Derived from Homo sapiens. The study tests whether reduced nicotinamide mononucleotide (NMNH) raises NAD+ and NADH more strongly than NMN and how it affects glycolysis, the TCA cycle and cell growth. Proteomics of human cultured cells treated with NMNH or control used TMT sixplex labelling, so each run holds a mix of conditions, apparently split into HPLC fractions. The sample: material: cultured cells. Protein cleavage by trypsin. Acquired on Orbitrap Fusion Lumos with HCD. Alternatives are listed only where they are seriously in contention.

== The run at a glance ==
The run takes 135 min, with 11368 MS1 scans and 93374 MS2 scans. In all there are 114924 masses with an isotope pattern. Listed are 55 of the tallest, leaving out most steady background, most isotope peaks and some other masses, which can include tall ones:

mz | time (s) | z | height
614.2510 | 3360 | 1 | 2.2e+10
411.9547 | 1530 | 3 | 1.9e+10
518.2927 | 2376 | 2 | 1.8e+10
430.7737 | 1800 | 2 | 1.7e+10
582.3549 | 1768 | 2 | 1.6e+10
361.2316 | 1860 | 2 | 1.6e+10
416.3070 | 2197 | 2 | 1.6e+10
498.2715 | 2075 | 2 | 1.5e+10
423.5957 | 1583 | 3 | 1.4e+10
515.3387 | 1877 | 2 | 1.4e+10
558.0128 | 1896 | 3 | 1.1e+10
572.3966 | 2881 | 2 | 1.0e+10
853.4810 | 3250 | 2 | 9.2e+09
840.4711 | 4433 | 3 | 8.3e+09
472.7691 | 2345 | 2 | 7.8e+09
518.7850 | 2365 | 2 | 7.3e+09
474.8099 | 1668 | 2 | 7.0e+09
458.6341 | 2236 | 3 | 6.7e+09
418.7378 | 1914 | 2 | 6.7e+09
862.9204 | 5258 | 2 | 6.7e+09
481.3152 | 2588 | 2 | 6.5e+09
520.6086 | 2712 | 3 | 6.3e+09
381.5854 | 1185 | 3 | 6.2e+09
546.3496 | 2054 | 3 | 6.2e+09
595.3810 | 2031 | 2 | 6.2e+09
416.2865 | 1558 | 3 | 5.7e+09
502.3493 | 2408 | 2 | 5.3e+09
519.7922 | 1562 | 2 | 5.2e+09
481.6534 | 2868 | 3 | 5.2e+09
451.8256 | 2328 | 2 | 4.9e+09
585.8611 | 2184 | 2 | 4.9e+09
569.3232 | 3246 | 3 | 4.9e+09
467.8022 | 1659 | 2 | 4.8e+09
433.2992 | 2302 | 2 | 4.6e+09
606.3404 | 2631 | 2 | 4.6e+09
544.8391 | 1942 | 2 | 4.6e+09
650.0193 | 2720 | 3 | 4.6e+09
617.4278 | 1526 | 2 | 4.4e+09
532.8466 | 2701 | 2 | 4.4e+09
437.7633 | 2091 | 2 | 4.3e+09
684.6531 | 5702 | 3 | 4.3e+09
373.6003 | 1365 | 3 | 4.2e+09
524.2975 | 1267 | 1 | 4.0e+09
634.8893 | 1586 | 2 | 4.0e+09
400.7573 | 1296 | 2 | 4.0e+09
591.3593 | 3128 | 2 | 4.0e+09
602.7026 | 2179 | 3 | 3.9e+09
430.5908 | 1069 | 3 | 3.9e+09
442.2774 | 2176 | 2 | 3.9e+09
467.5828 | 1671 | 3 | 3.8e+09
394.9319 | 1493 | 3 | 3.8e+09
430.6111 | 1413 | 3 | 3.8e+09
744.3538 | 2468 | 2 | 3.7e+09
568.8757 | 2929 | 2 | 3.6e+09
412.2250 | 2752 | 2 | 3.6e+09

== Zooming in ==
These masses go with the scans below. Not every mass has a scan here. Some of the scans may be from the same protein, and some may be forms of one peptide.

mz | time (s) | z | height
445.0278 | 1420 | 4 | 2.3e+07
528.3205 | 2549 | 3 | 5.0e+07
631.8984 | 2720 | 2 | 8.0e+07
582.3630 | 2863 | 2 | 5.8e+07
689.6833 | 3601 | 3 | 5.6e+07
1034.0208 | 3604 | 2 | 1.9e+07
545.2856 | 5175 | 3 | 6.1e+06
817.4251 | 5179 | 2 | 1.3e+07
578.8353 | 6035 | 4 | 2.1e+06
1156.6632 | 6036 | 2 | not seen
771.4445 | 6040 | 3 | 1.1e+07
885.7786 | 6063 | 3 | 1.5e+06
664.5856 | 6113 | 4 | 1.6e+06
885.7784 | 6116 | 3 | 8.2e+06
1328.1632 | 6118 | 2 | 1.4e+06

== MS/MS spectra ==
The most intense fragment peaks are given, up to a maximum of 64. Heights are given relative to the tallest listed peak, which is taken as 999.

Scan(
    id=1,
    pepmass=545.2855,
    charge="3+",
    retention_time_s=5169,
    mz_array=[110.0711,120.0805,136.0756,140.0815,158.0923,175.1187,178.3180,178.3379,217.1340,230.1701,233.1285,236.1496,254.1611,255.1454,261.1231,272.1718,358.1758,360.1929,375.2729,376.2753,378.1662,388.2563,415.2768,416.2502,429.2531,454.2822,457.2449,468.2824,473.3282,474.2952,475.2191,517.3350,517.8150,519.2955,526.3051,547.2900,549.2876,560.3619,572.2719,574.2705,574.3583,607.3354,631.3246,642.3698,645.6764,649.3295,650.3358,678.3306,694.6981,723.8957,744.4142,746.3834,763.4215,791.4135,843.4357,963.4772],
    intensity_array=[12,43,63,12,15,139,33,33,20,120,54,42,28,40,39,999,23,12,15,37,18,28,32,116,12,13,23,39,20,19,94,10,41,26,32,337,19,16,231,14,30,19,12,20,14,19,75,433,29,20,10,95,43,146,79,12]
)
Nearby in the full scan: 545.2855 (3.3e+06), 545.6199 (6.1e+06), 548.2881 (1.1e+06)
Top candidate: [+229.1629]-WMMIPPYVDPR (99%)
Protein: Protein PRRC2A (PRRC2A, P48634)
Peak labels: 175.12 -> y1+, 272.17 -> y2+, 649.33 -> y5+, 746.38 -> y6+, 843.44 -> y7+, 416.25 -> b1+, 547.29 -> b2+, 678.33 -> b3+, 791.41 -> b4+, 158.09 -> y1-NH3+, 254.16 -> y2-H2O+, 255.15 -> y2-NH3+, 631.32 -> y5-H2O+, 388.26 -> a1+, 519.30 -> a2+, 650.34 -> a3+, 763.42 -> a4+, 233.13 -> int(PY-CO), 261.12 -> int(PY), 358.18 -> int(PPY), 360.19 -> int(PYV), 378.17 -> int(YVD), 457.24 -> int(PPYV), 475.22 -> int(PYVD), 572.27 -> int(PPYVD), 136.08 -> imm(Y), 230.17 -> cleaved tag

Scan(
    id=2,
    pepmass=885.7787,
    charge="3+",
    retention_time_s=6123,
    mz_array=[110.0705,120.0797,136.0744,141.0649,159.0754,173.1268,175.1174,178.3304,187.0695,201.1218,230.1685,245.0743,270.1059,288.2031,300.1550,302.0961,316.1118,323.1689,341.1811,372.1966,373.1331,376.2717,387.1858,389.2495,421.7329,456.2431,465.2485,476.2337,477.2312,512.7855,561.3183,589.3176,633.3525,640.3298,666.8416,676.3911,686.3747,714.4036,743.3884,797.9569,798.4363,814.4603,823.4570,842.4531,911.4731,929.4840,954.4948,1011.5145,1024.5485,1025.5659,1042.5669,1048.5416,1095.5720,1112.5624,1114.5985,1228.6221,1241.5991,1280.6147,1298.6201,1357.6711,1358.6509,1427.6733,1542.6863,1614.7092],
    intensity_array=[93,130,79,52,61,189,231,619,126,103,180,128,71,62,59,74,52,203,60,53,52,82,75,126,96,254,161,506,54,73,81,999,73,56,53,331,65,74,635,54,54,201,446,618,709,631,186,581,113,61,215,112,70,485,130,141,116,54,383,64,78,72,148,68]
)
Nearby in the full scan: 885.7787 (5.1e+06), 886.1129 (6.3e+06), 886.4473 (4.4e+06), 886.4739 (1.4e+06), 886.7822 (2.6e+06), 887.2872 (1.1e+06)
Top candidate: [+229.1629]-MDLPGVSIADEGETGMFSLSTIR (99%)
Protein: pre-rRNA 2'-O-ribose RNA methyltransferase FTSJ3 (FTSJ3, Q8IY81)
Peak labels: 175.12 -> y1+, 288.20 -> y2+, 389.25 -> y3+, 676.39 -> y6+, 823.46 -> y7+, 954.49 -> y8+, 1011.51 -> y9+, 1112.56 -> y10+, 1241.60 -> y11+, 1298.62 -> y12+, 1427.67 -> y13+, 1542.69 -> y14+, 476.23 -> b2+, 589.32 -> b3+, 686.37 -> b4+, 743.39 -> b5+, 842.45 -> b6+, 929.48 -> b7+, 1042.57 -> b8+, 1228.62 -> b10+, 1357.67 -> b11+, 1280.61 -> y12-H2O+, 911.47 -> b7-H2O+, 1024.55 -> b8-H2O+, 1095.57 -> b9-H2O+, 561.32 -> a3+, 814.46 -> a6+, 141.06 -> int(TG-H2O), 159.08 -> int(TG), 173.13 -> int(SI-CO), 187.07 -> int(AD), 201.12 -> int(SI), 245.07 -> int(DE), 302.10 -> int(DEG), 316.11 -> int(ADE), 373.13 -> int(ADEG), 387.19 -> int(SIAD), 120.08 -> imm(F), 230.17 -> cleaved tag

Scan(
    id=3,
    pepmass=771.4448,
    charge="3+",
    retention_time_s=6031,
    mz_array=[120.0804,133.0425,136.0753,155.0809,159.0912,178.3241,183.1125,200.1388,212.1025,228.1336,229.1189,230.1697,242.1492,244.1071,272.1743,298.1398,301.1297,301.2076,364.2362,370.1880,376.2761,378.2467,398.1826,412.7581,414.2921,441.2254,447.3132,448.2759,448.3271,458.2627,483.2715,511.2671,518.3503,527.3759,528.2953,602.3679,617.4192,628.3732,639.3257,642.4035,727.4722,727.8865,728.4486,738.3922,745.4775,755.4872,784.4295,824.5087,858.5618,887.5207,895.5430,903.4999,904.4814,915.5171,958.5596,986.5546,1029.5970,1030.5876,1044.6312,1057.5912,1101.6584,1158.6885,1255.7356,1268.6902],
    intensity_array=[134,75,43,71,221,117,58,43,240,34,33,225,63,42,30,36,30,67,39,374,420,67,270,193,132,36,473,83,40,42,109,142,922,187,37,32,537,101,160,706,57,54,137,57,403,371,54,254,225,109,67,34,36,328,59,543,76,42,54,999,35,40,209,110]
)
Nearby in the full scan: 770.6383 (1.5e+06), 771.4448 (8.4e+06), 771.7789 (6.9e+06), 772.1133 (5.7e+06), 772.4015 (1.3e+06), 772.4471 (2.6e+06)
Top candidate: [+229.1629]-ALLDLC[+57.0215]AAPGGWLQVAAK[+229.1629] (99%)
Protein: pre-rRNA 2'-O-ribose RNA methyltransferase FTSJ3 (FTSJ3, Q8IY81)
Peak labels: 376.28 -> y1+, 447.31 -> y2+, 518.35 -> y3+, 617.42 -> y4+, 745.48 -> y5+, 858.56 -> y6+, 1101.66 -> y8+, 1158.69 -> y9+, 1255.74 -> y10+, 628.37 -> y10++, 301.21 -> b1+, 414.29 -> b2+, 527.38 -> b3+, 642.40 -> b4+, 755.49 -> b5+, 915.52 -> b6+, 986.55 -> b7+, 1057.59 -> b8+, 1268.69 -> b11+, 728.45 -> y5-NH3+, 887.52 -> a6+, 958.56 -> a7+, 1029.60 -> a8+, 155.08 -> int(PG), 200.14 -> int(QV-CO), 212.10 -> int(PGG), 228.13 -> int(QV), 229.12 -> int(LD), 242.15 -> int(LQ), 244.11 -> int(GW), 301.13 -> int(GGW), 398.18 -> int(PGGW), 511.27 -> int(PGGWL), 639.33 -> int(PGGWLQ), 133.04 -> imm(C(cam)), 159.09 -> imm(W), 230.17 -> cleaved tag

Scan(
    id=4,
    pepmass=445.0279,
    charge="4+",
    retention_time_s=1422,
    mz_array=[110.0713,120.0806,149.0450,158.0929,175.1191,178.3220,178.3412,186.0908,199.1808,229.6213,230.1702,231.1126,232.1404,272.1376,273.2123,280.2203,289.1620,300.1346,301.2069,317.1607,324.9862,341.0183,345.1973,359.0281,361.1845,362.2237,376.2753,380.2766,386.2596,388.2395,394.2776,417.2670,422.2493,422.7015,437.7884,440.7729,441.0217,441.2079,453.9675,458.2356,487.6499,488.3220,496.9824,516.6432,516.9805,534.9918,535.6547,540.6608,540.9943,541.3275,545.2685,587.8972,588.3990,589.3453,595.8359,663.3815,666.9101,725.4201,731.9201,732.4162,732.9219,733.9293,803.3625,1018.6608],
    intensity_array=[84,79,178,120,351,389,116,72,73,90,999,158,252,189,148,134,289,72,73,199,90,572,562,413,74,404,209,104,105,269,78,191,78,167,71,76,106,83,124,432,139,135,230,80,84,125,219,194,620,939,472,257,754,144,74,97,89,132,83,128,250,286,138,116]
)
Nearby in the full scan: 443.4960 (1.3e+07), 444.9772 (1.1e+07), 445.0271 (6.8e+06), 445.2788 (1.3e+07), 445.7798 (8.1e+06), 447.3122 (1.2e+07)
Top candidate: [+229.1629]-K[+229.1629]SLSQK[+229.1629]ENR (90%)
Protein: Disks large-associated protein 5 (DLGAP5, Q15398)
Peak labels: 175.12 -> y1+, 289.16 -> y2+, 388.24 -> y4++, 595.84 -> y8++, 394.28 -> b3++, 437.79 -> b4++, 453.97 -> b6+++, 496.98 -> b7+++, 534.99 -> b8+++, 158.09 -> y1-NH3+, 272.14 -> y2-NH3+, 440.77 -> parent-NH3++++, 230.17 -> cleaved tag, 441.02 -> parent-NH3++++ 13C

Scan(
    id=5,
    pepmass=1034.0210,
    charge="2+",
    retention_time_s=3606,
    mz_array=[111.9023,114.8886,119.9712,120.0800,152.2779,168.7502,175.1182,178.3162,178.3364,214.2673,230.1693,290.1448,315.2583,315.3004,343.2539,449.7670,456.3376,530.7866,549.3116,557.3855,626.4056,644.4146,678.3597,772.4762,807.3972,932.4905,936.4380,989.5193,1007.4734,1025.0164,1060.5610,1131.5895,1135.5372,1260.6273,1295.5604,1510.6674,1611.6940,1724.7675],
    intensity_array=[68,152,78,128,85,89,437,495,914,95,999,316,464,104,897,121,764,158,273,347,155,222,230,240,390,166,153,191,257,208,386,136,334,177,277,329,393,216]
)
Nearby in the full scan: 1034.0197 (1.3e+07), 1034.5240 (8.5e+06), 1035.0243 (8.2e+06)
Top candidate: [+229.1629]-LLTSQC[+57.0215]GAAEEEFVQR (99%)
Protein: Small ribosomal subunit protein uS9m (MRPS9, P82933)
Peak labels: 175.12 -> y1+, 549.31 -> y4+, 678.36 -> y5+, 807.40 -> y6+, 936.44 -> y7+, 1007.47 -> y8+, 1135.54 -> y10+, 1295.56 -> y11+, 1510.67 -> y13+, 1611.69 -> y14+, 1724.77 -> y15+, 343.25 -> b1+, 456.34 -> b2+, 557.39 -> b3+, 644.41 -> b4+, 772.48 -> b5+, 932.49 -> b6+, 989.52 -> b7+, 1060.56 -> b8+, 1131.59 -> b9+, 1260.63 -> b10+, 626.41 -> b4-H2O+, 315.26 -> a1+, 1025.02 -> parent-H2O++, 120.08 -> imm(F), 230.17 -> cleaved tag

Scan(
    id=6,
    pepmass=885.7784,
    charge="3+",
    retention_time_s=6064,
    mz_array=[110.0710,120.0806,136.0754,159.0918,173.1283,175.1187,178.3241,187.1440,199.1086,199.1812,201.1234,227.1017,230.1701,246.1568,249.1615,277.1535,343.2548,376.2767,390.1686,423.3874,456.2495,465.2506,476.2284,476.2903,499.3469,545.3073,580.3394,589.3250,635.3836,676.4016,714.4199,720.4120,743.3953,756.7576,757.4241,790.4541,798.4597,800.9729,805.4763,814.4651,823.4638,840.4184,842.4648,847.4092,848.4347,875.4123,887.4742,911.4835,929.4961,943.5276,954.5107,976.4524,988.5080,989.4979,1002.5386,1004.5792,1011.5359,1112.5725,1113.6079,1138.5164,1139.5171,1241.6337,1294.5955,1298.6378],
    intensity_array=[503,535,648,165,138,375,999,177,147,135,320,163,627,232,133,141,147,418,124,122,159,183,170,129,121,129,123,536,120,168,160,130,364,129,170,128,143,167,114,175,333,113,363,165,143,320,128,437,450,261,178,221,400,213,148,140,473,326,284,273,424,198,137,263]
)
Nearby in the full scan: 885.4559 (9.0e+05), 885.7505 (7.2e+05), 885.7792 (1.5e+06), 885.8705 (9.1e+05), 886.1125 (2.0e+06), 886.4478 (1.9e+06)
Same precursor as scan 2. Shared peaks include that scan's b7+, y1+, y6+, y7+, y8+, y9+, y10+ and y12+.
Top candidate: [+229.1629]-MDLPGVSIADEGETGMFSLSTIR (99%)
Protein: pre-rRNA 2'-O-ribose RNA methyltransferase FTSJ3 (FTSJ3, Q8IY81)
Peak labels: 175.12 -> y1+, 476.29 -> y4+, 676.40 -> y6+, 823.46 -> y7+, 954.51 -> y8+, 1011.54 -> y9+, 1112.57 -> y10+, 1241.63 -> y11+, 1298.64 -> y12+, 476.23 -> b2+, 589.33 -> b3+, 743.40 -> b5+, 842.46 -> b6+, 929.50 -> b7+, 1113.61 -> b9+, 911.48 -> b7-H2O+, 814.47 -> a6+, 120.08 -> imm(F), 230.17 -> cleaved tag

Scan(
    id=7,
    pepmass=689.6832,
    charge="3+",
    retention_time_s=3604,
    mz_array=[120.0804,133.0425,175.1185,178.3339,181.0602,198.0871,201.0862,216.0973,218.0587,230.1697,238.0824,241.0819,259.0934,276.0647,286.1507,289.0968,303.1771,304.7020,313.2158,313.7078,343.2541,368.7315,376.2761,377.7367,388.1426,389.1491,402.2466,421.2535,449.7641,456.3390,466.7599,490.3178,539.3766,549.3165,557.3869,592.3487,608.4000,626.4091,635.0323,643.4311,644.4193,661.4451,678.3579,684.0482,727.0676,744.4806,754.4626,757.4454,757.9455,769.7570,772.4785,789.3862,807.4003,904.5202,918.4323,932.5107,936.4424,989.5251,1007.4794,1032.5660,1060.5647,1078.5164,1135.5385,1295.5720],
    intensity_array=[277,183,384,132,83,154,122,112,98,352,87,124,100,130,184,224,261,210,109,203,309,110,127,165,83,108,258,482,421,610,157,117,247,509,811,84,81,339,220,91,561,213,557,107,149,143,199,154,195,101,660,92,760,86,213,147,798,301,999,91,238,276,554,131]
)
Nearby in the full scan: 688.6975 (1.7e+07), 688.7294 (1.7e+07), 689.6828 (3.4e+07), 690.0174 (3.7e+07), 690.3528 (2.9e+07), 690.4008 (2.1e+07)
The same neutral mass as scan 5, in a different charge state and at about the same time. The peaks in common include that scan's y1+, y4+, y5+, y6+, y7+, y8+, y10+ and y11+.
Top candidate: [+229.1629]-LLTSQC[+57.0215]GAAEEEFVQR (99%)
Protein: Small ribosomal subunit protein uS9m (MRPS9, P82933)
Peak labels: 175.12 -> y1+, 303.18 -> y2+, 402.25 -> y3+, 549.32 -> y4+, 678.36 -> y5+, 807.40 -> y6+, 936.44 -> y7+, 1007.48 -> y8+, 1078.52 -> y9+, 1135.54 -> y10+, 1295.57 -> y11+, 343.25 -> b1+, 456.34 -> b2+, 557.39 -> b3+, 644.42 -> b4+, 772.48 -> b5+, 932.51 -> b6+, 989.53 -> b7+, 1060.56 -> b8+, 286.15 -> y2-NH3+, 789.39 -> y6-H2O+, 918.43 -> y7-H2O+, 539.38 -> b3-H2O+, 626.41 -> b4-H2O+, 754.46 -> b5-H2O+, 744.48 -> a5+, 1032.57 -> a8+, 198.09 -> int(SQ-H2O), 201.09 -> int(AE), 216.10 -> int(SQ), 218.06 -> int(C[+57.0215]G), 241.08 -> int(EE-H2O), 259.09 -> int(EE), 289.10 -> int(QC[+57.0215]), 120.08 -> imm(F), 133.04 -> imm(C(cam)), 230.17 -> cleaved tag

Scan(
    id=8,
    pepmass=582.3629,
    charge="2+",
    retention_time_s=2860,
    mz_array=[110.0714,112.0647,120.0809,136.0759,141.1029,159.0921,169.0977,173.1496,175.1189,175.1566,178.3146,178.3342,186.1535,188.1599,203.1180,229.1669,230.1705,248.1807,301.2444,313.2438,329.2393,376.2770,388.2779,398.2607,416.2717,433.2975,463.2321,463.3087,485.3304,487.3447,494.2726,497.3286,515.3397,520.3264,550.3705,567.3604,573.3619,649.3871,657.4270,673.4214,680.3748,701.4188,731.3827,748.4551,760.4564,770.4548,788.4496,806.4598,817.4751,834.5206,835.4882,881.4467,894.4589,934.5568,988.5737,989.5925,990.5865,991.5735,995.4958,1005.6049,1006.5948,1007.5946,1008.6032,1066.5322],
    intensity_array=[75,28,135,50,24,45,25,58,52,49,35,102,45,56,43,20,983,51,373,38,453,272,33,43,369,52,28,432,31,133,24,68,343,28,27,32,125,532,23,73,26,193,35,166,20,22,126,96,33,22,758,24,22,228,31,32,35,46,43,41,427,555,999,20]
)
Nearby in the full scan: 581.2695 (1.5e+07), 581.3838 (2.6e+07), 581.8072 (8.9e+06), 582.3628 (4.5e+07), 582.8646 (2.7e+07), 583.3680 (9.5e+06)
Top candidate: unknown

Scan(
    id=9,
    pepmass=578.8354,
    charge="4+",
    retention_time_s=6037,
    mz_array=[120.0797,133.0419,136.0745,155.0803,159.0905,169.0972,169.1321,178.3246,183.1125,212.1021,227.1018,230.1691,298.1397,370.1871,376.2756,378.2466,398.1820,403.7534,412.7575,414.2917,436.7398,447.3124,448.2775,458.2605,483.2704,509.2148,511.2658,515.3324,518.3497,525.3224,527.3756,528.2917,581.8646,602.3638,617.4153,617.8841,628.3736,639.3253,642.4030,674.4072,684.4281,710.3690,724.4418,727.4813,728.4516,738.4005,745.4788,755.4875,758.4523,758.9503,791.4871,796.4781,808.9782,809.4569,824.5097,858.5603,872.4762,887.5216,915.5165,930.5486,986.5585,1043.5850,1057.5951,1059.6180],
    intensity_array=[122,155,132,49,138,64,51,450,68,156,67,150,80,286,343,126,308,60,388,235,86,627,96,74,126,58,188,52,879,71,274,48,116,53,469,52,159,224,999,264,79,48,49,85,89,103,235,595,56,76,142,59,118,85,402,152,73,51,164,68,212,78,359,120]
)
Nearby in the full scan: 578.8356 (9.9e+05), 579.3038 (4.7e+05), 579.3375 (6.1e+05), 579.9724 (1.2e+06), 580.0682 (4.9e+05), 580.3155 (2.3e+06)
Same neutral mass as scan 3, at another charge and at about the same time. Shared peaks include scan 3's b8+, y1+, y2+, y3+, y4+, y5+, y6+ and y10++.
Top candidate: [+229.1629]-ALLDLC[+57.0215]AAPGGWLQVAAK[+229.1629] (99%)
Protein: pre-rRNA 2'-O-ribose RNA methyltransferase FTSJ3 (FTSJ3, Q8IY81)
Peak labels: 376.28 -> y1+, 447.31 -> y2+, 518.35 -> y3+, 617.42 -> y4+, 745.48 -> y5+, 858.56 -> y6+, 628.37 -> y10++, 414.29 -> b2+, 527.38 -> b3+, 642.40 -> b4+, 755.49 -> b5+, 915.52 -> b6+, 986.56 -> b7+, 1057.60 -> b8+, 728.45 -> y5-NH3+, 887.52 -> a6+, 155.08 -> int(PG), 169.10 -> int(AP), 212.10 -> int(PGG), 398.18 -> int(PGGW), 511.27 -> int(PGGWL), 639.33 -> int(PGGWLQ), 133.04 -> imm(C(cam)), 159.09 -> imm(W), 230.17 -> cleaved tag

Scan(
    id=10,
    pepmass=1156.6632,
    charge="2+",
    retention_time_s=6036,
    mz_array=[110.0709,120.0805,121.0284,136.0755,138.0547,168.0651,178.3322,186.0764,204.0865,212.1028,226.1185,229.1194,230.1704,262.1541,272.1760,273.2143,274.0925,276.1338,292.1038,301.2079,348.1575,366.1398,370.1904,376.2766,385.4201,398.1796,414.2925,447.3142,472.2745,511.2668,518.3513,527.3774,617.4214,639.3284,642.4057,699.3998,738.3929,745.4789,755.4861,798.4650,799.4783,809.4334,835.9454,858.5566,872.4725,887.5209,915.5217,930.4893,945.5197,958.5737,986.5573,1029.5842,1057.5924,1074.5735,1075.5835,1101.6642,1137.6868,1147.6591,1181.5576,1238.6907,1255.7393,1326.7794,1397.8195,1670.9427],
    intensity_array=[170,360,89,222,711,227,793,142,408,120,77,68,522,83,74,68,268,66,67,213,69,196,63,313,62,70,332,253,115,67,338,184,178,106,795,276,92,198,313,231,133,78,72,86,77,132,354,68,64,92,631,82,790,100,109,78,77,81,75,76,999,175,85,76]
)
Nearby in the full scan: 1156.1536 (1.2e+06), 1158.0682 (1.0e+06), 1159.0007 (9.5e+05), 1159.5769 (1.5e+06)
The same neutral mass as scan 9, in a different charge state and at about the same time. Recurring here: scan 9's b7+, b8+, y1+, y2+, y3+, y4+, y5+ and y6+.
Top candidate: [+229.1629]-ALLDLC[+57.0215]AAPGGWLQVAAK[+229.1629] (99%)
Protein: pre-rRNA 2'-O-ribose RNA methyltransferase FTSJ3 (FTSJ3, Q8IY81)
Peak labels: 376.28 -> y1+, 447.31 -> y2+, 518.35 -> y3+, 617.42 -> y4+, 745.48 -> y5+, 858.56 -> y6+, 1101.66 -> y8+, 1255.74 -> y10+, 1326.78 -> y11+, 1397.82 -> y12+, 1670.94 -> y14+, 301.21 -> b1+, 414.29 -> b2+, 527.38 -> b3+, 642.41 -> b4+, 755.49 -> b5+, 915.52 -> b6+, 986.56 -> b7+, 1057.59 -> b8+, 273.21 -> a1+, 887.52 -> a6+, 1147.66 -> parent-H2O++, 212.10 -> int(PGG), 226.12 -> int(APG), 229.12 -> int(LD), 511.27 -> int(PGGWL), 639.33 -> int(PGGWLQ), 230.17 -> cleaved tag

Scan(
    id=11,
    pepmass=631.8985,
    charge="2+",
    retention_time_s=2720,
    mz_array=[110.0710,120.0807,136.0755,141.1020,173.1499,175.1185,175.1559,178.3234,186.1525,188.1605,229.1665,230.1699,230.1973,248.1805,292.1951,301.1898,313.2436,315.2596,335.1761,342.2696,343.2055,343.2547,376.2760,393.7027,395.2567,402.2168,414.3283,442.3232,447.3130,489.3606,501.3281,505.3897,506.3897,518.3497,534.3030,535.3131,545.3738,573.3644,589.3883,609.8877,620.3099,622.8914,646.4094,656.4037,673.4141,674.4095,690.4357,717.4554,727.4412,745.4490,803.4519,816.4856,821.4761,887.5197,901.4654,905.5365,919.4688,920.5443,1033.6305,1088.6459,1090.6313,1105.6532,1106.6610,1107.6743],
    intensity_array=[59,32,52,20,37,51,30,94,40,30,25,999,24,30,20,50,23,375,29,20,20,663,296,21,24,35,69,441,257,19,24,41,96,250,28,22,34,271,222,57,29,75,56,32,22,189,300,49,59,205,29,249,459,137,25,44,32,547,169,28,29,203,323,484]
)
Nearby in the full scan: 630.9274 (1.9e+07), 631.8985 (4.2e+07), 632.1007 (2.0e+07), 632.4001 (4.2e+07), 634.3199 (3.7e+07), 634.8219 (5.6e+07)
Top candidate: [+229.1629]-IVMTAAAK[+229.1629] (99%)
Protein: Aldehyde dehydrogenase family 3 member B1 (ALDH3B1, P43353)
Peak labels: 376.28 -> y1+, 447.31 -> y2+, 518.35 -> y3+, 589.39 -> y4+, 690.44 -> y5+, 821.48 -> y6+, 920.54 -> y7+, 343.25 -> b1+, 442.32 -> b2+, 573.36 -> b3+, 674.41 -> b4+, 745.45 -> b5+, 816.49 -> b6+, 887.52 -> b7+, 501.33 -> y3-NH3+, 673.41 -> y5-NH3+, 656.40 -> b4-H2O+, 727.44 -> b5-H2O+, 315.26 -> a1+, 414.33 -> a2+, 545.37 -> a3+, 717.46 -> a5+, 622.89 -> parent-H2O++, 230.17 -> cleaved tag

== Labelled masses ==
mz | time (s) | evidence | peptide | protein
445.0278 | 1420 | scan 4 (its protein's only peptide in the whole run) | [+229.1629]-K[+229.1629]SLSQK[+229.1629]ENR | DLGAP5 (rests on one peptide)
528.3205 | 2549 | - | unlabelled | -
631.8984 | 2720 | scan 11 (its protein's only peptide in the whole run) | [+229.1629]-IVMTAAAK[+229.1629] | ALDH3B1 (rests on one peptide)
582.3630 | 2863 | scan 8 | unlabelled | -
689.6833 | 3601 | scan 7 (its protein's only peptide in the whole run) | [+229.1629]-LLTSQC[+57.0215]GAAEEEFVQR | MRPS9 (rests on one peptide)
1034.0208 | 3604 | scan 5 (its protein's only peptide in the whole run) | [+229.1629]-LLTSQC[+57.0215]GAAEEEFVQR | MRPS9 (rests on one peptide)
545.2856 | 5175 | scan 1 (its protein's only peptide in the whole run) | [+229.1629]-WMMIPPYVDPR | PRRC2A (rests on one peptide)
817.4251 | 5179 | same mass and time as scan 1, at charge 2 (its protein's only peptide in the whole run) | [+229.1629]-WMMIPPYVDPR | PRRC2A (rests on one peptide)
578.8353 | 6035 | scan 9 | [+229.1629]-ALLDLC[+57.0215]AAPGGWLQVAAK[+229.1629] | FTSJ3
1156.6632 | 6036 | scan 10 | [+229.1629]-ALLDLC[+57.0215]AAPGGWLQVAAK[+229.1629] | FTSJ3
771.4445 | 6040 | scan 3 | [+229.1629]-ALLDLC[+57.0215]AAPGGWLQVAAK[+229.1629] | FTSJ3
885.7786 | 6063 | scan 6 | [+229.1629]-MDLPGVSIADEGETGMFSLSTIR | FTSJ3
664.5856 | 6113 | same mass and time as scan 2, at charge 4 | [+229.1629]-MDLPGVSIADEGETGMFSLSTIR | FTSJ3
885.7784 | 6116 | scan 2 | [+229.1629]-MDLPGVSIADEGETGMFSLSTIR | FTSJ3
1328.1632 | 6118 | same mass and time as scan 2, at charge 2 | [+229.1629]-MDLPGVSIADEGETGMFSLSTIR | FTSJ3

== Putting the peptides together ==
- Scans 2, 3, 6, 9 and 10: 2 peptides of pre-rRNA 2'-O-ribose RNA methyltransferase FTSJ3 (FTSJ3, Q8IY81). These scans cover residues 47-64 and 405-427 of its 847 residues.